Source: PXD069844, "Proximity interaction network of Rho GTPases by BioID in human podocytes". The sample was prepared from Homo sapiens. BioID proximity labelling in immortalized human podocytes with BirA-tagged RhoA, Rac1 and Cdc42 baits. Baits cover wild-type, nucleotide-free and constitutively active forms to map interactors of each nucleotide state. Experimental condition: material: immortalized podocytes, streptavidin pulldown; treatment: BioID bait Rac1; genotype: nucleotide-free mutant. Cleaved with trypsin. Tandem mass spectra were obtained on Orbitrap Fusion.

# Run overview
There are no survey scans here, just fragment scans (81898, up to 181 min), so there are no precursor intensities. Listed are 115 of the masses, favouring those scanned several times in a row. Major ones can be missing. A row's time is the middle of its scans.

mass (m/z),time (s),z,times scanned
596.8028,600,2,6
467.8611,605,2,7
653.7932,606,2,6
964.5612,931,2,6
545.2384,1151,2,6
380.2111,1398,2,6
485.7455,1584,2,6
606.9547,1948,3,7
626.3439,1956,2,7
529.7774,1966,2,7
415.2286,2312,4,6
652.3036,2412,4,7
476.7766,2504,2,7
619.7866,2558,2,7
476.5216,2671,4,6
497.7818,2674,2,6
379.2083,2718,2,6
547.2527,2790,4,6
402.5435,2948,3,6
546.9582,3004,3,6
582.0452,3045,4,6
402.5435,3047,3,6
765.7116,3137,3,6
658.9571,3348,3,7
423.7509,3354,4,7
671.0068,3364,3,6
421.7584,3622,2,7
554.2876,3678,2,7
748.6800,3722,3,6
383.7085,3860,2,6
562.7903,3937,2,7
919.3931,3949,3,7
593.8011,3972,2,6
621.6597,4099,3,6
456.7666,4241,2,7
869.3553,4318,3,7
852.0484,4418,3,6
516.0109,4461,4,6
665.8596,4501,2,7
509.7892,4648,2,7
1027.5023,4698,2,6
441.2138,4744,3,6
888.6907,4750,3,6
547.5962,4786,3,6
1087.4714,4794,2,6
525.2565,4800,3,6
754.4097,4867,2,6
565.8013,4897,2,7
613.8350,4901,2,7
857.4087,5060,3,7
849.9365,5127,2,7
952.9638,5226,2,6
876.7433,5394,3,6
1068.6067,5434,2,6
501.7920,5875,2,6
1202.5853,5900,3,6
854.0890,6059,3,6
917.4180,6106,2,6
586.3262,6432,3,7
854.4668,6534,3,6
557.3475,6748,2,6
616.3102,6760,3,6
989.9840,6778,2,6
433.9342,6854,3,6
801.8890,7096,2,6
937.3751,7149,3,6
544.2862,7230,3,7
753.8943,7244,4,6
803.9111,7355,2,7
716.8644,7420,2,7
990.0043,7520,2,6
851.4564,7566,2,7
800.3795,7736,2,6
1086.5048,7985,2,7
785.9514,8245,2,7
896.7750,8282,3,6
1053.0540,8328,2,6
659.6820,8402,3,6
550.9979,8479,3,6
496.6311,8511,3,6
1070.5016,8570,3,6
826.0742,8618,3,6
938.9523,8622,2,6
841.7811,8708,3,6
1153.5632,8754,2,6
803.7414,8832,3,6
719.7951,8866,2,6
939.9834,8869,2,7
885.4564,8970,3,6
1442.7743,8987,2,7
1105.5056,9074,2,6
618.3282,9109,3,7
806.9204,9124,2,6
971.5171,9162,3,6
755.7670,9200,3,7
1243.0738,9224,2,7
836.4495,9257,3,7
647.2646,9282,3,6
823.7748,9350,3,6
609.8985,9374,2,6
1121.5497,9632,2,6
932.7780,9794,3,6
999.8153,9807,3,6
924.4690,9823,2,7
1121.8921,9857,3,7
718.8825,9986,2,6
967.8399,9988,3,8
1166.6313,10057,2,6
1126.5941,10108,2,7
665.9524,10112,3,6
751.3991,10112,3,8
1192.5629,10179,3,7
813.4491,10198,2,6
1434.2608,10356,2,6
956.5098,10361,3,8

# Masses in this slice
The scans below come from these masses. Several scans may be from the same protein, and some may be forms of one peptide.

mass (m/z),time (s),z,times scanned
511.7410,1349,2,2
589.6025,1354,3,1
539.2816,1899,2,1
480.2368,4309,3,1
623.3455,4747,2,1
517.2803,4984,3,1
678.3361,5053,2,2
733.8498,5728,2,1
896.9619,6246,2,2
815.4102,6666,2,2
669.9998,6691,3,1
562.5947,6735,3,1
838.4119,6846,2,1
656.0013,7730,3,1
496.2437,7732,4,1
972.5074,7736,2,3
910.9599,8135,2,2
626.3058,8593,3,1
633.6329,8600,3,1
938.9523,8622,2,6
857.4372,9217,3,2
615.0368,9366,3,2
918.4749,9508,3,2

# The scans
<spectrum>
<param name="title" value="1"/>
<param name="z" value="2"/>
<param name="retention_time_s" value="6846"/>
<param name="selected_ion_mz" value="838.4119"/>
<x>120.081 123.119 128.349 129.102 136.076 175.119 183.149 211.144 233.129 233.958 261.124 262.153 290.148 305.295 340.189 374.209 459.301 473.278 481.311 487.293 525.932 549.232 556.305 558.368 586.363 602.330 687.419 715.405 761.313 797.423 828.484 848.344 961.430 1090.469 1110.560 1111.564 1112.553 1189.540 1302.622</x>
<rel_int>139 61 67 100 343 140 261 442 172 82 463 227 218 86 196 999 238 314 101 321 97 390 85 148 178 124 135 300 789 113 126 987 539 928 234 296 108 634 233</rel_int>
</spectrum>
Fragment annotation: 136.08 -> immonium Y | 175.12 -> y(1) | 183.15 -> a(2) | 211.14 -> b(2) | 233.13 -> internal-PY-CO | 261.12 -> internal-PY | 290.15 -> y(2) | 374.21 -> b(3) | 459.30 -> a(4) | 473.28 -> internal-PYLV | 487.29 -> b(4) | 549.23 -> y(5) | 558.37 -> a(5) | 586.36 -> b(5) | 715.41 -> b(6) | 761.31 -> y(7) | 828.48 -> b(7) | 848.34 -> y(8) | 961.43 -> y(9) | 1090.47 -> y(10) | 1189.54 -> y(11) | 1302.62 -> y(12)
Peptide candidates:
1. LPYLVELSPDGSDS[+27.9949]R | 45%
2. LPYLVELSPDGS[+27.9949]DSR | 45%
The doubt is over which residue is modified.

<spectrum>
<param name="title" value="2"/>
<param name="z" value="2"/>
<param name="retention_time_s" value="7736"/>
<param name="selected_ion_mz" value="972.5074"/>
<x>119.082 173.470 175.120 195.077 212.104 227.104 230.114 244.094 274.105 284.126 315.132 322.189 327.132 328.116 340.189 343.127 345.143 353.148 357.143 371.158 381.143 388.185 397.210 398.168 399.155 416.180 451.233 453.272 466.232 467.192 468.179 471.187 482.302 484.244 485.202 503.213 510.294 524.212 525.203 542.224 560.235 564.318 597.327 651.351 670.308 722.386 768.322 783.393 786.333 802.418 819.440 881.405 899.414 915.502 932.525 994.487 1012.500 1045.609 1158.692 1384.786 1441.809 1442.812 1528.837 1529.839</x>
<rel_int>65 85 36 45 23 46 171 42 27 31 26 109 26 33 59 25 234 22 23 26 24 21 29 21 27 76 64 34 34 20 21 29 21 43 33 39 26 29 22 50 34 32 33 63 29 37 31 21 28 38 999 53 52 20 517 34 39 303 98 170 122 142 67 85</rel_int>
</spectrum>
Fragment annotation: 175.12 -> y(1) | 212.10 -> b(2)-H2O | 227.10 -> internal-PE | 230.11 -> b(2) | 244.09 -> internal-QD | 274.11 -> internal-DAS | 284.13 -> internal-GPE | 315.13 -> internal-QDA | 322.19 -> y(2) | 327.13 -> b(3)-H2O | 328.12 -> b(3)-NH3 | 340.19 -> internal-PEL | 345.14 -> b(3) | 371.16 -> internal-SGPE | 388.19 -> a(4) | 397.21 -> internal-GPEL | 398.17 -> b(4)-H2O | 399.16 -> b(4)-NH3 | 416.18 -> b(4) | 451.23 -> y(3) | 453.27 -> internal-PELI | 485.20 -> b(5)-H2O | 503.21 -> b(5) | 542.22 -> b(6)-H2O | 560.24 -> b(6) | 564.32 -> y(4) | 651.35 -> y(5) | 722.39 -> y(6) | 768.32 -> b(8)-H2O | 786.33 -> b(8) | 802.42 -> y(7)-NH3 | 819.44 -> y(7) | 881.41 -> b(9)-H2O | 899.41 -> b(9) | 915.50 -> y(8)-NH3 | 932.53 -> y(8) | 994.49 -> b(10)-H2O | 1012.50 -> b(10) | 1045.61 -> y(9) | 1158.69 -> y(10) | 1384.79 -> y(12) | 1441.81 -> y(13) | 1442.81 -> y(13) isotope | 1528.84 -> y(14) | 1529.84 -> y(14) isotope
Peptide candidates:
1. TQDASGPELILPASIEFR | 99%

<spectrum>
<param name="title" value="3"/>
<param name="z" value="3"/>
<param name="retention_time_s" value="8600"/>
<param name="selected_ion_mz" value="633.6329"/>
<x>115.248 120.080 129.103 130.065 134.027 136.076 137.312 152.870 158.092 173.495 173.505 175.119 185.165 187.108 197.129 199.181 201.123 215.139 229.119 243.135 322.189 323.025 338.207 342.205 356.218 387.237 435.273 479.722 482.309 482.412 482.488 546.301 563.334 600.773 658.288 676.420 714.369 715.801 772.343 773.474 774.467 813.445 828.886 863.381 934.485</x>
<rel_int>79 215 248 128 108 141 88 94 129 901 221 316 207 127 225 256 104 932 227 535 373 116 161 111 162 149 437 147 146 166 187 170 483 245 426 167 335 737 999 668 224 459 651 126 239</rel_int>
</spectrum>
Fragment annotation: 120.08 -> immonium F | 158.09 -> y(1)-NH3 | 175.12 -> y(1) | 201.12 -> internal-LD-CO | 215.14 -> a(2) | 229.12 -> internal-LD | 243.14 -> b(2) | 322.19 -> y(2) | 338.21 -> b(3)-H2O | 342.21 -> internal-ILD | 356.22 -> b(3) | 387.24 -> y(6) 2+ | 435.27 -> y(3) | 546.30 -> y(4)-NH3 | 563.33 -> y(4) | 600.77 -> y(9) 2+ | 658.29 -> y(10) 2+ | 676.42 -> y(5) | 715.80 -> y(11) 2+ | 772.34 -> y(12) 2+ | 773.47 -> y(6) | 828.89 -> y(13) 2+ | 934.49 -> y(7)
Peptide candidates:
1. EIILDDDEC[+58.0055]PLQIFR with a sodium ion in place of a proton (+21.982 Da); the site is not settled | 90%

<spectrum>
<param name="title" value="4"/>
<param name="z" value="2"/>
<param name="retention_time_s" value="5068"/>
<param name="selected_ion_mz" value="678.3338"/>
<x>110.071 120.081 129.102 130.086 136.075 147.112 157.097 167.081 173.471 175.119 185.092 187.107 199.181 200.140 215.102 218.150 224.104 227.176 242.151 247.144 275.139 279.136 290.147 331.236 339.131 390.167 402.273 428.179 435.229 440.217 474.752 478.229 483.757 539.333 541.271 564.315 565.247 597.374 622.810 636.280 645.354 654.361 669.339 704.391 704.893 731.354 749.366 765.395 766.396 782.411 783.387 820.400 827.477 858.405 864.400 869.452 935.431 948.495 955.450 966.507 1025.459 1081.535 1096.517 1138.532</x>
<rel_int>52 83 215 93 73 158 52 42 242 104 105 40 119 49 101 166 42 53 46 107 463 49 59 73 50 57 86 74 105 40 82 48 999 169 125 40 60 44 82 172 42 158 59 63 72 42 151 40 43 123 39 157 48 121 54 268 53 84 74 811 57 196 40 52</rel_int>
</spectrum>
Fragment annotation: 110.07 -> immonium H | 120.08 -> immonium F | 129.10 -> y(1)-H2O | 130.09 -> y(1)-NH3 | 147.11 -> y(1) | 157.10 -> internal-PS-CO | 167.08 -> internal-PS-H2O | 185.09 -> internal-PS | 187.11 -> internal-VD-CO | 200.14 -> y(2)-H2O | 215.10 -> internal-VD | 218.15 -> y(2) | 247.14 -> a(2) | 275.14 -> b(2) | 331.24 -> y(3) | 390.17 -> b(3) | 402.27 -> y(4) | 428.18 -> internal-DPSQ | 435.23 -> y(8) 2+ | 474.75 -> y(9)-H2O 2+ | 483.76 -> y(9) 2+ | 539.33 -> y(5) | 541.27 -> y(10) 2+ | 636.28 -> internal-PSQDHA | 654.36 -> y(6) | 669.34 -> p-H2O 2+ | 765.40 -> y(7)-NH3 | 782.41 -> y(7) | 869.45 -> y(8) | 948.50 -> y(9)-H2O | 966.51 -> y(9) | 1081.54 -> y(10) | 1138.53 -> b(10)
Peptide candidates:
1. [+27.9949]-FVDPSQDHALAK | 80%

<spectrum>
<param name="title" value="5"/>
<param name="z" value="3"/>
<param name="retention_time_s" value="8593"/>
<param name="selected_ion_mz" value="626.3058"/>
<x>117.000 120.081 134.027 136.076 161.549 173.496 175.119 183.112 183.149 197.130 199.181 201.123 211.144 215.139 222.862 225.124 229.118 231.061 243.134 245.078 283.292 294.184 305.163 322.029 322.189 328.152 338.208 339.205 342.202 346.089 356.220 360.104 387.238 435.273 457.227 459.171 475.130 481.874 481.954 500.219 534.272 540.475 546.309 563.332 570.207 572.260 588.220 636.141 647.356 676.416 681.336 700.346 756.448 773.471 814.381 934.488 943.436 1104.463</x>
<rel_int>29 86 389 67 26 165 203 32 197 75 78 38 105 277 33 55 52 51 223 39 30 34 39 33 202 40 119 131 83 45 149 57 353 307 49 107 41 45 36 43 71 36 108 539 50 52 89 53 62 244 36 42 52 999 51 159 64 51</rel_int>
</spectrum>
Against scan 3, the neutral mass is about 21.98 Da lighter. Shared peaks include scan 3's y(1), y(2), y(3), y(4), y(5), y(6), y(6) 2+ and y(7).
Fragment annotation: 120.08 -> immonium F | 175.12 -> y(1) | 183.15 -> internal-PL-CO | 201.12 -> internal-LD-CO | 211.14 -> internal-PL | 215.14 -> a(2) | 225.12 -> b(2)-H2O | 229.12 -> internal-LD | 231.06 -> internal-DD | 243.13 -> b(2) | 245.08 -> internal-DE | 305.16 -> y(2)-NH3 | 322.19 -> y(2) | 338.21 -> b(3)-H2O | 339.21 -> internal-PLQ | 342.20 -> internal-ILD | 346.09 -> internal-DDD | 356.22 -> b(3) | 360.10 -> internal-DDE | 387.24 -> y(6) 2+ | 435.27 -> y(3) | 459.17 -> internal-LDDD | 475.13 -> internal-DDDE | 500.22 -> internal-C[+58.0055]PLQ | 546.31 -> y(4)-NH3 | 563.33 -> y(4) | 676.42 -> y(5) | 756.45 -> y(6)-NH3 | 773.47 -> y(6) | 814.38 -> b(7) | 934.49 -> y(7) | 943.44 -> b(8)
Peptide candidates:
1. EIILDDDEC[+58.0055]PLQIFR | 99%

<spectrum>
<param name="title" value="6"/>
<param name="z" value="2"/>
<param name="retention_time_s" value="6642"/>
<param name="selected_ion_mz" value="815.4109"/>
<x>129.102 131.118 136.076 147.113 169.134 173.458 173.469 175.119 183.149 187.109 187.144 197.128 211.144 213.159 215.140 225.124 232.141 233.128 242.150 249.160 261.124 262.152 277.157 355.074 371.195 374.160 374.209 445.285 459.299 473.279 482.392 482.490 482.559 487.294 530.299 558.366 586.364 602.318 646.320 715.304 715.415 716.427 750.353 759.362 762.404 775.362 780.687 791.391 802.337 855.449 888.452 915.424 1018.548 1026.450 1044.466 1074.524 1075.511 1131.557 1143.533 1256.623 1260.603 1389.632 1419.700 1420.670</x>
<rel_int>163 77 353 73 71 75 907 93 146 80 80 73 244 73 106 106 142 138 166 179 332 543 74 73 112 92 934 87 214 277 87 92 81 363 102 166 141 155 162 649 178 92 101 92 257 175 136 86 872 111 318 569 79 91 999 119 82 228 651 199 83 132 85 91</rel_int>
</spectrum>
Fragment annotation: 136.08 -> immonium Y | 175.12 -> y(1) | 183.15 -> a(2) | 211.14 -> b(2) | 213.16 -> internal-LV | 233.13 -> internal-PY-CO | 249.16 -> internal-YL-CO | 261.12 -> internal-PY | 262.15 -> y(2) | 277.16 -> internal-YL | 374.21 -> b(3) | 459.30 -> a(4) | 473.28 -> internal-PYLV | 487.29 -> b(4) | 558.37 -> a(5) | 586.36 -> b(5) | 602.32 -> internal-PYLVE | 715.30 -> y(7) | 715.42 -> b(6) | 750.35 -> y(14)-NH3 2+ | 802.34 -> y(8) | 915.42 -> y(9) | 1026.45 -> y(10)-H2O | 1044.47 -> y(10) | 1143.53 -> y(11) | 1256.62 -> y(12) | 1419.70 -> y(13)
Peptide candidates:
1. LPYLVELSPD[-18.0106]GSDSR | 35%
2. LPYLVELSPDGSD[-18.0106]SR | 35%
3. LPYLVELSPDGS[-18.0106]DSR | 20%
The doubt is over which residue is modified.

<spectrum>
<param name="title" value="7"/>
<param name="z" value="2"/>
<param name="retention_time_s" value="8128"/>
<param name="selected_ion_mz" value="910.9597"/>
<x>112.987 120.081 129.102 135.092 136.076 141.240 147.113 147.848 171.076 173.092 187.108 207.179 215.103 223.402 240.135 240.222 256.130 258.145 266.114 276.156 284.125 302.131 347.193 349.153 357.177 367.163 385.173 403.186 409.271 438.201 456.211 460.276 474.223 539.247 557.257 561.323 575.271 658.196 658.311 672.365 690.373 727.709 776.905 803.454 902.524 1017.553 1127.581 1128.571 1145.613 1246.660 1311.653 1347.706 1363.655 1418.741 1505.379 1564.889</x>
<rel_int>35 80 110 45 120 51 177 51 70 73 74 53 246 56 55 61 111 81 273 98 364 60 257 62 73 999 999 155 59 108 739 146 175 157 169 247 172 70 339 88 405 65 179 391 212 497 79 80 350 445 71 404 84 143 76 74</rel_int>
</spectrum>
Fragment annotation: 129.10 -> y(1)-H2O | 147.11 -> y(1) | 173.09 -> internal-TA | 187.11 -> a(2) | 215.10 -> b(2) | 258.15 -> y(2)-H2O | 276.16 -> y(2) | 284.13 -> b(3)-H2O | 302.13 -> b(3) | 347.19 -> y(3) | 385.17 -> b(4)-H2O | 403.19 -> b(4) | 456.21 -> b(5)-H2O | 460.28 -> y(4) | 474.22 -> b(5) | 557.26 -> b(6)-H2O | 561.32 -> y(5) | 575.27 -> b(6) | 658.31 -> b(7)-H2O | 672.37 -> y(6)-H2O | 690.37 -> y(6) | 803.45 -> y(7) | 902.52 -> y(8) | 1017.55 -> y(9) | 1127.58 -> y(10)-H2O | 1128.57 -> y(10)-NH3 | 1145.61 -> y(10) | 1246.66 -> y(11) | 1347.71 -> y(12) | 1418.74 -> y(13)
Peptide candidates:
1. [+27.9949]-VSSTATTQDVIETLAEK | 80%
2. VS[+27.9949]STATTQDVIETLAEK | 5%
The doubt is over which residue is modified.

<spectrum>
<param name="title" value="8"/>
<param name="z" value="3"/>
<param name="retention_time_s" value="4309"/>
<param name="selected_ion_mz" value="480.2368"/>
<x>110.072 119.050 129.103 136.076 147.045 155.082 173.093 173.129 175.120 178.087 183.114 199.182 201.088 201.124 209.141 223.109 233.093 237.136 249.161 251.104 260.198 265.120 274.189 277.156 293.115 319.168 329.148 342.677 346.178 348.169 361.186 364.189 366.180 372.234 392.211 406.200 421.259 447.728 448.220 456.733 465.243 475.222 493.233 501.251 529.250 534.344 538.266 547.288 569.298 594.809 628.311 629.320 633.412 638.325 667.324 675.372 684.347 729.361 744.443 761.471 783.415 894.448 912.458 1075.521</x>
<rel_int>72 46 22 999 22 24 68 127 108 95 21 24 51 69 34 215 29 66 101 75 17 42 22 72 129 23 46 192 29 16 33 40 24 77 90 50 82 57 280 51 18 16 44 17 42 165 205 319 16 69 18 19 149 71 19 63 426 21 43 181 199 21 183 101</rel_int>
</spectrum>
Fragment annotation: 110.07 -> immonium H | 136.08 -> immonium Y | 173.13 -> internal-SL-CO | 175.12 -> y(1) | 183.11 -> internal-SL-H2O | 201.12 -> internal-SL | 209.14 -> internal-VH-CO | 223.11 -> a(2) | 233.09 -> b(2)-H2O | 237.14 -> internal-VH | 249.16 -> internal-LY-CO | 251.10 -> b(2) | 265.12 -> internal-YE-CO | 277.16 -> internal-LY | 293.12 -> internal-YE | 342.68 -> y(6) 2+ | 346.18 -> b(3)-H2O | 348.17 -> internal-EVH-H2O | 361.19 -> y(3) | 364.19 -> b(3) | 366.18 -> internal-EVH | 392.21 -> y(7) 2+ | 406.20 -> internal-LYE | 447.73 -> y(8)-H2O 2+ | 448.22 -> y(4) | 456.73 -> y(8) 2+ | 493.23 -> internal-SLYE | 538.27 -> y(9) 2+ | 547.29 -> y(5) | 594.81 -> y(10) 2+ | 629.32 -> y(11)-H2O 2+ | 638.33 -> y(11) 2+ | 667.32 -> y(6)-NH3 | 684.35 -> y(6) | 783.42 -> y(7) | 894.45 -> y(8)-H2O | 912.46 -> y(8) | 1075.52 -> y(9)
Peptide candidates:
1. YSLYEVHVSGER | 99%

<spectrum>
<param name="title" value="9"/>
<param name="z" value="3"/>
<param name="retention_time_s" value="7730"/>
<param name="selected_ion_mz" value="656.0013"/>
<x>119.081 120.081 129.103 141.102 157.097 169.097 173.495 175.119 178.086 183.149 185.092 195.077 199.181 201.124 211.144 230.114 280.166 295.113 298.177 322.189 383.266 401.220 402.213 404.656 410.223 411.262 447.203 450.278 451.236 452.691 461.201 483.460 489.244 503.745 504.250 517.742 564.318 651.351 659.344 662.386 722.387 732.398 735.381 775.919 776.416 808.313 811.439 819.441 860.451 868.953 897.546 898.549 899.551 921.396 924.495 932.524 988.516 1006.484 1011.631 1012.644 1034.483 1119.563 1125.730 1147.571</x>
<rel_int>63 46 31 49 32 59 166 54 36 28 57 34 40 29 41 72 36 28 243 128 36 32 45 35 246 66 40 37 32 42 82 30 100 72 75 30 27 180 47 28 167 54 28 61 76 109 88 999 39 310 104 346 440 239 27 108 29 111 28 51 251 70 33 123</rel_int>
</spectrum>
Compared with scan 2, the neutral mass is about 21.98 Da heavier. Shared peaks include that scan's y(1), y(2), y(3), y(4), y(5), y(6), y(7) and y(8). Shifted by that mass: that scan's b(8) to 808.31, b(9) to 921.40, b(10) to 1034.48.
Fragment annotation: 120.08 -> immonium F | 141.10 -> internal-PA-CO | 169.10 -> internal-PA | 175.12 -> y(1) | 183.15 -> internal-LP-CO | 201.12 -> internal-SI | 211.14 -> internal-LP | 230.11 -> b(2) | 322.19 -> y(2) | 401.22 -> y(7)-H2O 2+ | 410.22 -> y(7) 2+ | 451.24 -> y(3) | 564.32 -> y(4) | 651.35 -> y(5) | 722.39 -> y(6) | 732.40 -> y(13) 2+ | 775.92 -> y(14) 2+ | 776.42 -> y(14) 2+ isotope | 808.31 -> b(8) | 811.44 -> y(15) 2+ | 819.44 -> y(7) | 868.95 -> y(16) 2+ | 921.40 -> b(9) | 932.52 -> y(8) | 1006.48 -> a(10) | 1034.48 -> b(10) | 1147.57 -> b(11)
Peptide candidates:
1. TQDASGPELILPASIEFR plus a sodium ion in place of a proton (+21.982 Da), site not determined | 90%

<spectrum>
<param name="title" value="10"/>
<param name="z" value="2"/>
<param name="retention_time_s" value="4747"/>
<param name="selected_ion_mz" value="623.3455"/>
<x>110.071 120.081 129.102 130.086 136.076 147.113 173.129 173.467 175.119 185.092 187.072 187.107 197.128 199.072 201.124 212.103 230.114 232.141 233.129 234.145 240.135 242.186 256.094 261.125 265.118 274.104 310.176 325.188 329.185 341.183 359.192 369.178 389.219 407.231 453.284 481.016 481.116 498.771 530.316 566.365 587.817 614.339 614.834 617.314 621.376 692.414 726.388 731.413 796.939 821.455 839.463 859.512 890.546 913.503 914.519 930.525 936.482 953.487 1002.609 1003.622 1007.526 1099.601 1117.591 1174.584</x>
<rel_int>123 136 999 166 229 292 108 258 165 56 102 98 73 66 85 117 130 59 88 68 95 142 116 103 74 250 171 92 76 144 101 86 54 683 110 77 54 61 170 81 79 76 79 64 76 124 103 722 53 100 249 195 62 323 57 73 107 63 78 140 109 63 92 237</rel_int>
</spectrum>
Fragment annotation: 129.10 -> y(1)-H2O | 130.09 -> y(1)-NH3 | 136.08 -> immonium Y | 147.11 -> y(1) | 173.13 -> internal-SL-CO | 187.07 -> b(2) | 201.12 -> internal-SL | 212.10 -> internal-PN | 233.13 -> internal-PY-CO | 242.19 -> internal-LK | 256.09 -> b(3)-H2O | 261.13 -> internal-PY | 274.10 -> b(3) | 310.18 -> y(2) | 325.19 -> internal-PNI | 369.18 -> b(4)-H2O | 389.22 -> y(3)-H2O | 407.23 -> y(3) | 453.28 -> internal-LKPN | 530.32 -> y(9) 2+ | 614.34 -> p-H2O 2+ | 614.83 -> p-NH3 2+ | 726.39 -> b(7) | 731.41 -> y(6) | 821.46 -> b(8)-H2O | 839.46 -> b(8) | 859.51 -> y(7)
Peptide candidates:
1. ADSLKPNIPYK | 99%

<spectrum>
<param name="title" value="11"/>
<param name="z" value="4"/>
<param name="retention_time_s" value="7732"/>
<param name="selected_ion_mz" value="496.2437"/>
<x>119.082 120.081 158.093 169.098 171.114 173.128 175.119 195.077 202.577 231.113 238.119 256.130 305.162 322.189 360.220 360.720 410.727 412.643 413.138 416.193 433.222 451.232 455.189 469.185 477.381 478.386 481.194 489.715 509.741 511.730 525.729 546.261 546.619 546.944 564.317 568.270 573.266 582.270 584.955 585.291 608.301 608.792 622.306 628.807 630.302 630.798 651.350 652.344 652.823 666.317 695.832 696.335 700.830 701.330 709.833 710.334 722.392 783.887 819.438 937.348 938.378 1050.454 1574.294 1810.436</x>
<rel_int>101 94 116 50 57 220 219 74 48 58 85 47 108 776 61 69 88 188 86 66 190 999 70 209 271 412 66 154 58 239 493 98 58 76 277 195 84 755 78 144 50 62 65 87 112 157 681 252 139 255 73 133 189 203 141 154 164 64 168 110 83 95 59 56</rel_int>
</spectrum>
Against scan 2, this peptide measures about 37.95 Da heavier. Recurring here: that scan's y(1), y(2), y(3), y(4), y(5), y(6) and y(7). Moved by the same mass: scan 2's b(9) to 937.35, b(10) to 1050.45.
Fragment annotation: 120.08 -> immonium F | 158.09 -> y(1)-NH3 | 175.12 -> y(1) | 238.12 -> internal-PAS-H2O | 256.13 -> internal-PAS | 305.16 -> y(2)-NH3 | 322.19 -> y(2) | 433.22 -> y(3)-H2O | 451.23 -> y(3) | 564.32 -> y(4) | 651.35 -> y(5) | 722.39 -> y(6) | 783.89 -> y(14) 2+ | 819.44 -> y(7) | 937.35 -> b(9) | 1050.45 -> b(10)
Peptide candidates:
1. TQDASGPELILPASIEFR plus a calcium ion in place of two protons (+37.947 Da), site not determined | 90%

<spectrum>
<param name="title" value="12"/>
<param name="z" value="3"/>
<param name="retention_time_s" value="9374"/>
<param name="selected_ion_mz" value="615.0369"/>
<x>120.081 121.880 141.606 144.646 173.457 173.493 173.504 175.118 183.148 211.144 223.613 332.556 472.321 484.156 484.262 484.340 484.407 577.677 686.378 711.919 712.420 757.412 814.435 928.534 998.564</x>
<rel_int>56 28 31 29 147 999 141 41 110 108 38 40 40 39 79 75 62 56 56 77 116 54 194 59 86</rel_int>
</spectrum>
Fragment annotation: 120.08 -> immonium F | 175.12 -> y(1) | 183.15 -> a(2) | 211.14 -> b(2) | 686.38 -> y(5) | 711.92 -> y(13) 2+ | 712.42 -> y(13) 2+ isotope | 757.41 -> y(6) | 814.44 -> y(7) | 998.56 -> y(9)
Peptide candidates:
1. LPPLPLTLALGAFLNHR | 90%

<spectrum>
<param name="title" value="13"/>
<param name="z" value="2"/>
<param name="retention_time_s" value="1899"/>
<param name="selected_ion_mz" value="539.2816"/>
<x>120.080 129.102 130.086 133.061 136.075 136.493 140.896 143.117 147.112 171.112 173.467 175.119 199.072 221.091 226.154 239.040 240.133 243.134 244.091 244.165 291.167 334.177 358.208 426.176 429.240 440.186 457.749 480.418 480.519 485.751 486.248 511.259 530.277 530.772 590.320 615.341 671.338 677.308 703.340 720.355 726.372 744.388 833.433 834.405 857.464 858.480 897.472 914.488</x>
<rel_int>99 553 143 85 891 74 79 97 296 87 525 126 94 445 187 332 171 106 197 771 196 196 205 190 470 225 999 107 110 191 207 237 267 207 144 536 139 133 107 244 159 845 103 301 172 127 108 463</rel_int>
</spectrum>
Fragment annotation: 129.10 -> y(1)-H2O | 130.09 -> y(1)-NH3 | 136.08 -> immonium Y | 143.12 -> internal-GL-CO | 147.11 -> y(1) | 171.11 -> internal-GL | 221.09 -> b(2) | 226.15 -> y(2)-H2O | 243.13 -> internal-LE | 244.09 -> internal-EN | 244.17 -> y(2) | 334.18 -> b(3) | 358.21 -> y(3) | 429.24 -> y(7) 2+ | 457.75 -> y(8) 2+ | 530.28 -> p-H2O 2+ | 530.77 -> p-NH3 2+ | 615.34 -> y(5) | 720.36 -> b(6) | 726.37 -> y(6)-H2O | 744.39 -> y(6) | 834.41 -> b(7) | 857.46 -> y(7) | 897.47 -> y(8)-NH3 | 914.49 -> y(8)
Peptide candidates:
1. YGLEKENPK | 99%

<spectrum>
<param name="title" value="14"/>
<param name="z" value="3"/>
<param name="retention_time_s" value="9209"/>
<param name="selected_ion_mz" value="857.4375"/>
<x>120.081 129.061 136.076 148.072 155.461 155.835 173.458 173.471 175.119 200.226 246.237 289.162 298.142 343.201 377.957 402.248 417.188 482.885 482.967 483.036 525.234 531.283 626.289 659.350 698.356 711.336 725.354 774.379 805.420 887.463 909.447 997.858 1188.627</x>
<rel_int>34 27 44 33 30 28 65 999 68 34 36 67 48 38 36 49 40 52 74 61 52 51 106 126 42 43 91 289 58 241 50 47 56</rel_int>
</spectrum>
Fragment annotation: 120.08 -> immonium F | 136.08 -> immonium Y | 175.12 -> y(1) | 289.16 -> y(2) | 298.14 -> b(3)-H2O | 343.20 -> internal-AGLT | 402.25 -> y(3) | 525.23 -> internal-DYFV | 626.29 -> b(5) | 659.35 -> y(5) | 725.35 -> b(6) | 774.38 -> y(6) | 887.46 -> y(7) | 1188.63 -> y(10)
Peptide candidates:
1. VTDYFVVAGLTDTSTLLDQEINR | 90%

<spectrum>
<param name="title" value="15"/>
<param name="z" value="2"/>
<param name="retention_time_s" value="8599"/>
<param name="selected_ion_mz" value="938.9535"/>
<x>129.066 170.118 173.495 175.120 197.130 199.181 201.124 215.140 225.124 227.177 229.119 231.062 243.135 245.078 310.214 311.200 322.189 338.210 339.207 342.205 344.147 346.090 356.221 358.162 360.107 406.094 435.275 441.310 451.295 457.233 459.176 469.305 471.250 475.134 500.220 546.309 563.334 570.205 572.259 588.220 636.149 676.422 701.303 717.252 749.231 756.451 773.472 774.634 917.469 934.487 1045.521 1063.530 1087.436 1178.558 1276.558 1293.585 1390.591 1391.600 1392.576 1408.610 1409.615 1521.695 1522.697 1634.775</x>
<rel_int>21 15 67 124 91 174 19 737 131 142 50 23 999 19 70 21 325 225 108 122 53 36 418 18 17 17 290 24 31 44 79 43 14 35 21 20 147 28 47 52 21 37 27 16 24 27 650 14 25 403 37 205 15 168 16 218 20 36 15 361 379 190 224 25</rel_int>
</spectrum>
The same neutral mass as scan 5, at another charge and at about the same time. Shared peaks include scan 5's b(3), y(1), y(2), y(3), y(4), y(5), y(6) and y(7).
Fragment annotation: 175.12 -> y(1) | 199.18 -> internal-II-CO | 201.12 -> internal-LD-CO | 215.14 -> a(2) | 225.12 -> b(2)-H2O | 227.18 -> internal-II | 229.12 -> internal-LD | 231.06 -> internal-DD | 243.14 -> b(2) | 245.08 -> internal-DE | 322.19 -> y(2) | 338.21 -> b(3)-H2O | 339.21 -> internal-PLQ | 342.21 -> internal-ILD | 344.15 -> internal-LDD | 346.09 -> internal-DDD | 356.22 -> b(3) | 360.11 -> internal-DDE | 406.09 -> internal-DEC[+58.0055] | 435.28 -> y(3) | 441.31 -> a(4) | 451.30 -> b(4)-H2O | 457.23 -> internal-ILDD | 459.18 -> internal-LDDD | 469.31 -> b(4) | 475.13 -> internal-DDDE | 500.22 -> internal-C[+58.0055]PLQ | 546.31 -> y(4)-NH3 | 563.33 -> y(4) | 676.42 -> y(5) | 756.45 -> y(6)-NH3 | 773.47 -> y(6) | 917.47 -> y(7)-NH3 | 934.49 -> y(7) | 1045.52 -> y(8)-H2O | 1063.53 -> y(8) | 1178.56 -> y(9) | 1276.56 -> y(10)-NH3 | 1293.59 -> y(10) | 1390.59 -> y(11)-H2O | 1408.61 -> y(11) | 1409.62 -> y(11) isotope | 1521.70 -> y(12) | 1522.70 -> y(12) isotope | 1634.78 -> y(13)
Peptide candidates:
1. EIILDDDEC[+58.0055]PLQIFR | 99%

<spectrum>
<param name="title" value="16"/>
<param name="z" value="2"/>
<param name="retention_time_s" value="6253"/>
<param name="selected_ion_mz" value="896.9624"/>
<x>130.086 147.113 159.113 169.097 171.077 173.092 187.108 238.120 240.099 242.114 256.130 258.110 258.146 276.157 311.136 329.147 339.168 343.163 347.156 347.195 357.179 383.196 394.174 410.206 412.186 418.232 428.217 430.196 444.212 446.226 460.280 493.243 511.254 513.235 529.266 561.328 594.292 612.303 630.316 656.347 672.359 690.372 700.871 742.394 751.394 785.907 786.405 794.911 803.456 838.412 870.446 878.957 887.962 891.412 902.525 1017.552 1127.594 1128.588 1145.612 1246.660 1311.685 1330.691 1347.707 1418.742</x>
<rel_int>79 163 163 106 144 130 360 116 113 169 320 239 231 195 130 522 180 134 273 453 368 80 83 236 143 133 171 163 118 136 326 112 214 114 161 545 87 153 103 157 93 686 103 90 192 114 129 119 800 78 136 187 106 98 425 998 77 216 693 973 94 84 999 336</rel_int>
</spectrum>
Fragment annotation: 130.09 -> y(1)-NH3 | 147.11 -> y(1) | 159.11 -> a(2) | 169.10 -> b(2)-H2O | 173.09 -> internal-TA | 187.11 -> b(2) | 256.13 -> b(3)-H2O | 258.15 -> y(2)-H2O | 276.16 -> y(2) | 343.16 -> internal-QDV | 347.16 -> internal-SSTA | 347.20 -> y(3) | 357.18 -> b(4)-H2O | 418.23 -> a(5) | 428.22 -> b(5)-H2O | 444.21 -> internal-TQDV | 446.23 -> b(5) | 460.28 -> y(4) | 529.27 -> b(6)-H2O | 561.33 -> y(5) | 630.32 -> b(7)-H2O | 672.36 -> y(6)-H2O | 690.37 -> y(6) | 700.87 -> y(13)-H2O 2+ | 751.39 -> y(14)-H2O 2+ | 794.91 -> y(15)-H2O 2+ | 803.46 -> y(7) | 887.96 -> p-H2O 2+ | 891.41 -> b(9) | 902.53 -> y(8) | 1017.55 -> y(9) | 1127.59 -> y(10)-H2O | 1128.59 -> y(10)-NH3 | 1145.61 -> y(10) | 1246.66 -> y(11) | 1330.69 -> y(12)-NH3 | 1347.71 -> y(12) | 1418.74 -> y(13)
Peptide candidates:
1. VSSTATTQDVIETLAEK | 99%

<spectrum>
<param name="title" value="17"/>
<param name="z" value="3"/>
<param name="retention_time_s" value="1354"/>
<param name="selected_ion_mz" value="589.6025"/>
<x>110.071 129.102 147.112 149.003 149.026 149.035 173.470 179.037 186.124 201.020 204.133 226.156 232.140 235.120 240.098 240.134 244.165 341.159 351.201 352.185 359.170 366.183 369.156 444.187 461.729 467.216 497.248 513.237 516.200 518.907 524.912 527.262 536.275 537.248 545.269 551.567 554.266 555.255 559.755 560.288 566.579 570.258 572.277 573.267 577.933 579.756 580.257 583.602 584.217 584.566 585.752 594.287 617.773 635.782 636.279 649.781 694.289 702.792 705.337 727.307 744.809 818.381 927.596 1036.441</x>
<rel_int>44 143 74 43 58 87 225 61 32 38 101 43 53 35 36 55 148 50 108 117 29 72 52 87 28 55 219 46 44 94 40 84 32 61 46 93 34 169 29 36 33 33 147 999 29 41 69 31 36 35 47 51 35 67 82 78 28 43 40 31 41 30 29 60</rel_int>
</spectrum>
Fragment annotation: 110.07 -> immonium H | 129.10 -> y(1)-H2O | 147.11 -> y(1) | 226.16 -> y(2)-H2O | 244.17 -> y(2) | 366.18 -> b(6) 2+ | 467.22 -> b(8) 2+ | 497.25 -> b(4) | 583.60 -> p-H2O 3+ | 635.78 -> y(12) 2+ | 636.28 -> y(12) 2+ isotope | 702.79 -> b(13)-H2O 2+ | 705.34 -> y(7) | 818.38 -> b(7) | 1036.44 -> y(10)
Peptide candidates:
1. NRPEPHSDEN[+0.9840]GSTTPK | 80%

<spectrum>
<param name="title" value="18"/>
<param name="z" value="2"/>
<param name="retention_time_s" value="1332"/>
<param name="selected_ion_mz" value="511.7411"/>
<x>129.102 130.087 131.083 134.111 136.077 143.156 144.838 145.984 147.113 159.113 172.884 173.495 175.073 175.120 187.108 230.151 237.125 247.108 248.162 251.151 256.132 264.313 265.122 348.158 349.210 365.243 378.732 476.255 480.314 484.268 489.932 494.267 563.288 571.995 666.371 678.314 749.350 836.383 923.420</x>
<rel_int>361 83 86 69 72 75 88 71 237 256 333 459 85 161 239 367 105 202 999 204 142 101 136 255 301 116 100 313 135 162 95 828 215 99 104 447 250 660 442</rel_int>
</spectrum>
Fragment annotation: 159.11 -> a(2) | 175.12 -> y(1) | 187.11 -> b(2) | 256.13 -> b(3)-H2O | 476.26 -> y(4) | 563.29 -> y(5) | 678.31 -> y(6) | 749.35 -> y(7) | 836.38 -> y(8) | 923.42 -> y(9)
Peptide candidates:
1. VSSAS[+27.9949]STAER | 85%

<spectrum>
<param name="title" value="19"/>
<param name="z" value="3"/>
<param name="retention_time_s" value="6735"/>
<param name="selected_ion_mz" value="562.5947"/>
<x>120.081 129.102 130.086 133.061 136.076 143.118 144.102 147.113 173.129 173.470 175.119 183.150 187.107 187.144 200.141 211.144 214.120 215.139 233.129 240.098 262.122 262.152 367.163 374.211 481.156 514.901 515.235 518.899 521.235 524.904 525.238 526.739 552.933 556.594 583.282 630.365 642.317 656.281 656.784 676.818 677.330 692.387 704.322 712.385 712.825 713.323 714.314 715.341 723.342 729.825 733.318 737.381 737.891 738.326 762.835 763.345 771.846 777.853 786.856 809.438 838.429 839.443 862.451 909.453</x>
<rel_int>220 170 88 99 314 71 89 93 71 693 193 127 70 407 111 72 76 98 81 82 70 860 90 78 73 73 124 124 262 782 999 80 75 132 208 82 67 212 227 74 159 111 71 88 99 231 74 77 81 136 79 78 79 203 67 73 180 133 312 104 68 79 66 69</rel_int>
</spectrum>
Fragment annotation: 136.08 -> immonium Y | 175.12 -> y(1) | 183.15 -> a(2) | 211.14 -> b(2) | 262.15 -> y(2) | 367.16 -> y(7) 2+ | 374.21 -> b(3) | 521.24 -> y(5) | 524.90 -> y(14) 3+ | 525.24 -> y(14) 3+ isotope | 556.59 -> p-H2O 3+ | 656.78 -> y(12) 2+ | 729.83 -> y(13)-NH3 2+ | 733.32 -> y(7) | 738.33 -> y(13) 2+ | 777.85 -> y(14)-H2O 2+ | 786.86 -> y(14) 2+
Peptide candidates:
1. LPYLVELSPDGSDSR with a calcium ion in place of two protons (+37.947 Da) (unlocalised) | 90%

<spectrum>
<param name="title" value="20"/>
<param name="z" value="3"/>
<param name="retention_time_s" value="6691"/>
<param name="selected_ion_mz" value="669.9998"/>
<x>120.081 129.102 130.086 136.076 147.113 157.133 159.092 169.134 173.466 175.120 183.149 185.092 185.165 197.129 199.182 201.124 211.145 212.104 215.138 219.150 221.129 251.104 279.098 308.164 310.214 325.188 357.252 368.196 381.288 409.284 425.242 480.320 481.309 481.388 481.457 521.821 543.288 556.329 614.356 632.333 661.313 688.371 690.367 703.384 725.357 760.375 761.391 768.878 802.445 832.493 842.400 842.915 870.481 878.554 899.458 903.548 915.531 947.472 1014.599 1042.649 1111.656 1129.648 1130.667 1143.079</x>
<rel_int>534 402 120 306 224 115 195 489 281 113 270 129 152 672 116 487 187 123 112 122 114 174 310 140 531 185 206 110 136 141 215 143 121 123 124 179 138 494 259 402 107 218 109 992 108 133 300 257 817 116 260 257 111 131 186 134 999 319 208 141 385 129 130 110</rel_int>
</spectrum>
Fragment annotation: 120.08 -> immonium F | 129.10 -> y(1)-H2O | 130.09 -> y(1)-NH3 | 147.11 -> y(1) | 159.09 -> immonium W | 212.10 -> b(2) | 308.16 -> b(3)-NH3 | 325.19 -> b(3) | 688.37 -> y(12) 2+ | 768.88 -> y(13) 2+ | 842.40 -> y(14) 2+ | 903.55 -> y(7) | 947.47 -> y(16) 2+
Peptide candidates:
1. NPLFC[+58.0055]GAENTSLWELKK | 90%

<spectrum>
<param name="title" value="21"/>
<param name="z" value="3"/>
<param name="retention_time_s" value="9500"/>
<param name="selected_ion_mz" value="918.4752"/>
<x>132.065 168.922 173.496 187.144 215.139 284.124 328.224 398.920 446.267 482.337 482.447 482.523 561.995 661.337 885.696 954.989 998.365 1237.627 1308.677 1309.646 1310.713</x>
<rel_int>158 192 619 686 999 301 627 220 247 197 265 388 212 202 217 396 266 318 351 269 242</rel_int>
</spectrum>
Fragment annotation: 187.14 -> a(2) | 215.14 -> b(2) | 284.12 -> internal-DPA | 328.22 -> b(3) | 446.27 -> y(4) | 954.99 -> y(17) 2+ | 1237.63 -> y(10) | 1308.68 -> y(11)
Peptide candidates:
1. TILLSTTDPADFAVAEALEK[+58.0055]YGLEK | 35%

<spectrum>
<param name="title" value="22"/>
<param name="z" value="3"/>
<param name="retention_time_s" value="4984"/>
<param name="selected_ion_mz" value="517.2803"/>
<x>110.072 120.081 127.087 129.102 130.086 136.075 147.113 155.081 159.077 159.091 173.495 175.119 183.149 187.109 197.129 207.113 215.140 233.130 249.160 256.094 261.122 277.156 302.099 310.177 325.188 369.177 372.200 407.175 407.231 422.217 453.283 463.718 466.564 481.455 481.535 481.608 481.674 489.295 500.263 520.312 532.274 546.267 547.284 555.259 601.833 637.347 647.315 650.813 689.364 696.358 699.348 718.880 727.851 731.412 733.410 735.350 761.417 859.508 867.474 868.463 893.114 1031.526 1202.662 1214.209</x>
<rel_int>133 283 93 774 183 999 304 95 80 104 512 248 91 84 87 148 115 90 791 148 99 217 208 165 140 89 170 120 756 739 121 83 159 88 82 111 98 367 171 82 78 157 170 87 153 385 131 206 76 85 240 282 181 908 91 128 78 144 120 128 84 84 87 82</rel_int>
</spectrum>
Against scan 10, this peptide measures about 304.14 Da heavier. Recurring here: scan 10's y(1), y(2), y(3), y(6) and y(7).
Fragment annotation: 129.10 -> y(1)-H2O | 130.09 -> y(1)-NH3 | 136.08 -> immonium Y | 147.11 -> y(1) | 249.16 -> a(2) | 277.16 -> b(2) | 302.10 -> internal-ADS[+27.9949] | 310.18 -> y(2) | 325.19 -> internal-PNI | 407.23 -> y(3) | 453.28 -> internal-LKPN | 520.31 -> y(4) | 601.83 -> y(10) 2+ | 637.35 -> y(11) 2+ | 718.88 -> y(12) 2+ | 731.41 -> y(6) | 859.51 -> y(7)
Peptide candidates:
1. IYADS[+27.9949]LKPNIPYK | 85%

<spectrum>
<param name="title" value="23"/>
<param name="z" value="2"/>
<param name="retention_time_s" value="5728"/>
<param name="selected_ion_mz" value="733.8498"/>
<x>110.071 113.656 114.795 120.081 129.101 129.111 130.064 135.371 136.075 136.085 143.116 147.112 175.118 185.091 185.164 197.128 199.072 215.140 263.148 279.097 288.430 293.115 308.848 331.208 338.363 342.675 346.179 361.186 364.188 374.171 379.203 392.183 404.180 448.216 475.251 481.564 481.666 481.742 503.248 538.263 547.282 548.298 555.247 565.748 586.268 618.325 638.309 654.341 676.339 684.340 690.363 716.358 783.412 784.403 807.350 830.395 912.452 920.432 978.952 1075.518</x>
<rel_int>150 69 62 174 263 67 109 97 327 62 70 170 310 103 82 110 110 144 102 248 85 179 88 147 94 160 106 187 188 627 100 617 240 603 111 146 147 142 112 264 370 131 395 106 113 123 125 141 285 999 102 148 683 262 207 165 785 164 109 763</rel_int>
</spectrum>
Relative to scan 8, this peptide measures about 28.00 Da heavier. Shared peaks include scan 8's y(4), y(5), y(6), y(6) 2+, y(7), y(8), y(9) and y(9) 2+. Shifted by that mass: scan 8's b(2) to 279.10, b(3) to 392.18.
Fragment annotation: 110.07 -> immonium H | 136.08 -> immonium Y | 175.12 -> y(1) | 279.10 -> b(2) | 293.12 -> internal-YE | 342.68 -> y(6) 2+ | 361.19 -> y(3) | 364.19 -> a(3) | 374.17 -> b(3)-H2O | 392.18 -> b(3) | 448.22 -> y(4) | 538.26 -> y(9) 2+ | 547.28 -> y(5) | 555.25 -> b(4) | 684.34 -> y(6) | 783.41 -> y(7) | 912.45 -> y(8) | 1075.52 -> y(9)
Peptide candidates:
1. [+27.9949]-YSLYEVHVSGER | 90%

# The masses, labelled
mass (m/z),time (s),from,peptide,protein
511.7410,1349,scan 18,VSSAS[+27.9949]STAER,AFDN
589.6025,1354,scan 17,NRPEPHSDEN[+0.9840]GSTTPK (uncertain),"CEBPZ, if the peptide is right"
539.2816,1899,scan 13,YGLEKENPK,AFDN
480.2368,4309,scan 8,YSLYEVHVSGER,AFDN
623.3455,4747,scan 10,ADSLKPNIPYK,AFDN
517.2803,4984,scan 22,IYADS[+27.9949]LKPNIPYK,AFDN
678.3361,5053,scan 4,[+27.9949]-FVDPSQDHALAK (uncertain),"AFDN, if the peptide is right"
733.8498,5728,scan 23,[+27.9949]-YSLYEVHVSGER,AFDN
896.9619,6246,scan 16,VSSTATTQDVIETLAEK,AFDN
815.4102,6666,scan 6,LPYLVELSPD[-18.0106]GSDSR (site uncertain),a variant or close relative of AFDN
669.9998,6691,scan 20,NPLFC[+58.0055]GAENTSLWELKK,CEBPZ
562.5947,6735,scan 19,"LPYLVELSPDGSDSR and a calcium ion in place of two protons (+37.947 Da), position not fixed by the fragments",a variant or close relative of AFDN
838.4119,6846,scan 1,LPYLVELSPDGSDS[+27.9949]R (site uncertain),a variant or close relative of AFDN
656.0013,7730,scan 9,"TQDASGPELILPASIEFR, carrying a sodium ion in place of a proton (+21.982 Da) at an undetermined site",AFDN
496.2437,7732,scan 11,"TQDASGPELILPASIEFR plus a calcium ion in place of two protons (+37.947 Da), site not determined",AFDN
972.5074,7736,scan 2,TQDASGPELILPASIEFR,AFDN
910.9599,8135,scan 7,[+27.9949]-VSSTATTQDVIETLAEK (site uncertain),AFDN
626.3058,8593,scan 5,EIILDDDEC[+58.0055]PLQIFR,AFDN
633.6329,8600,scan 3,EIILDDDEC[+58.0055]PLQIFR with a sodium ion in place of a proton (+21.982 Da) (unlocalised),AFDN
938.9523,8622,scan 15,EIILDDDEC[+58.0055]PLQIFR,AFDN
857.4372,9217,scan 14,VTDYFVVAGLTDTSTLLDQEINR,DENND4C
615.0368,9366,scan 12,LPPLPLTLALGAFLNHR,TOMM40
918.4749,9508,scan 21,TILLSTTDPADFAVAEALEK[+58.0055]YGLEK (only a guess),"AFDN, if the peptide is right"

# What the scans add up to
- Scans 1, 2, 3, 5, 6, 7, 8, 9, 10, 11, 13, 15, 16, 18, 19, 22 and 23: 9 peptides of Afadin (AFDN, P55196) or of its close relatives. Scans 4 and 21 may belong here too.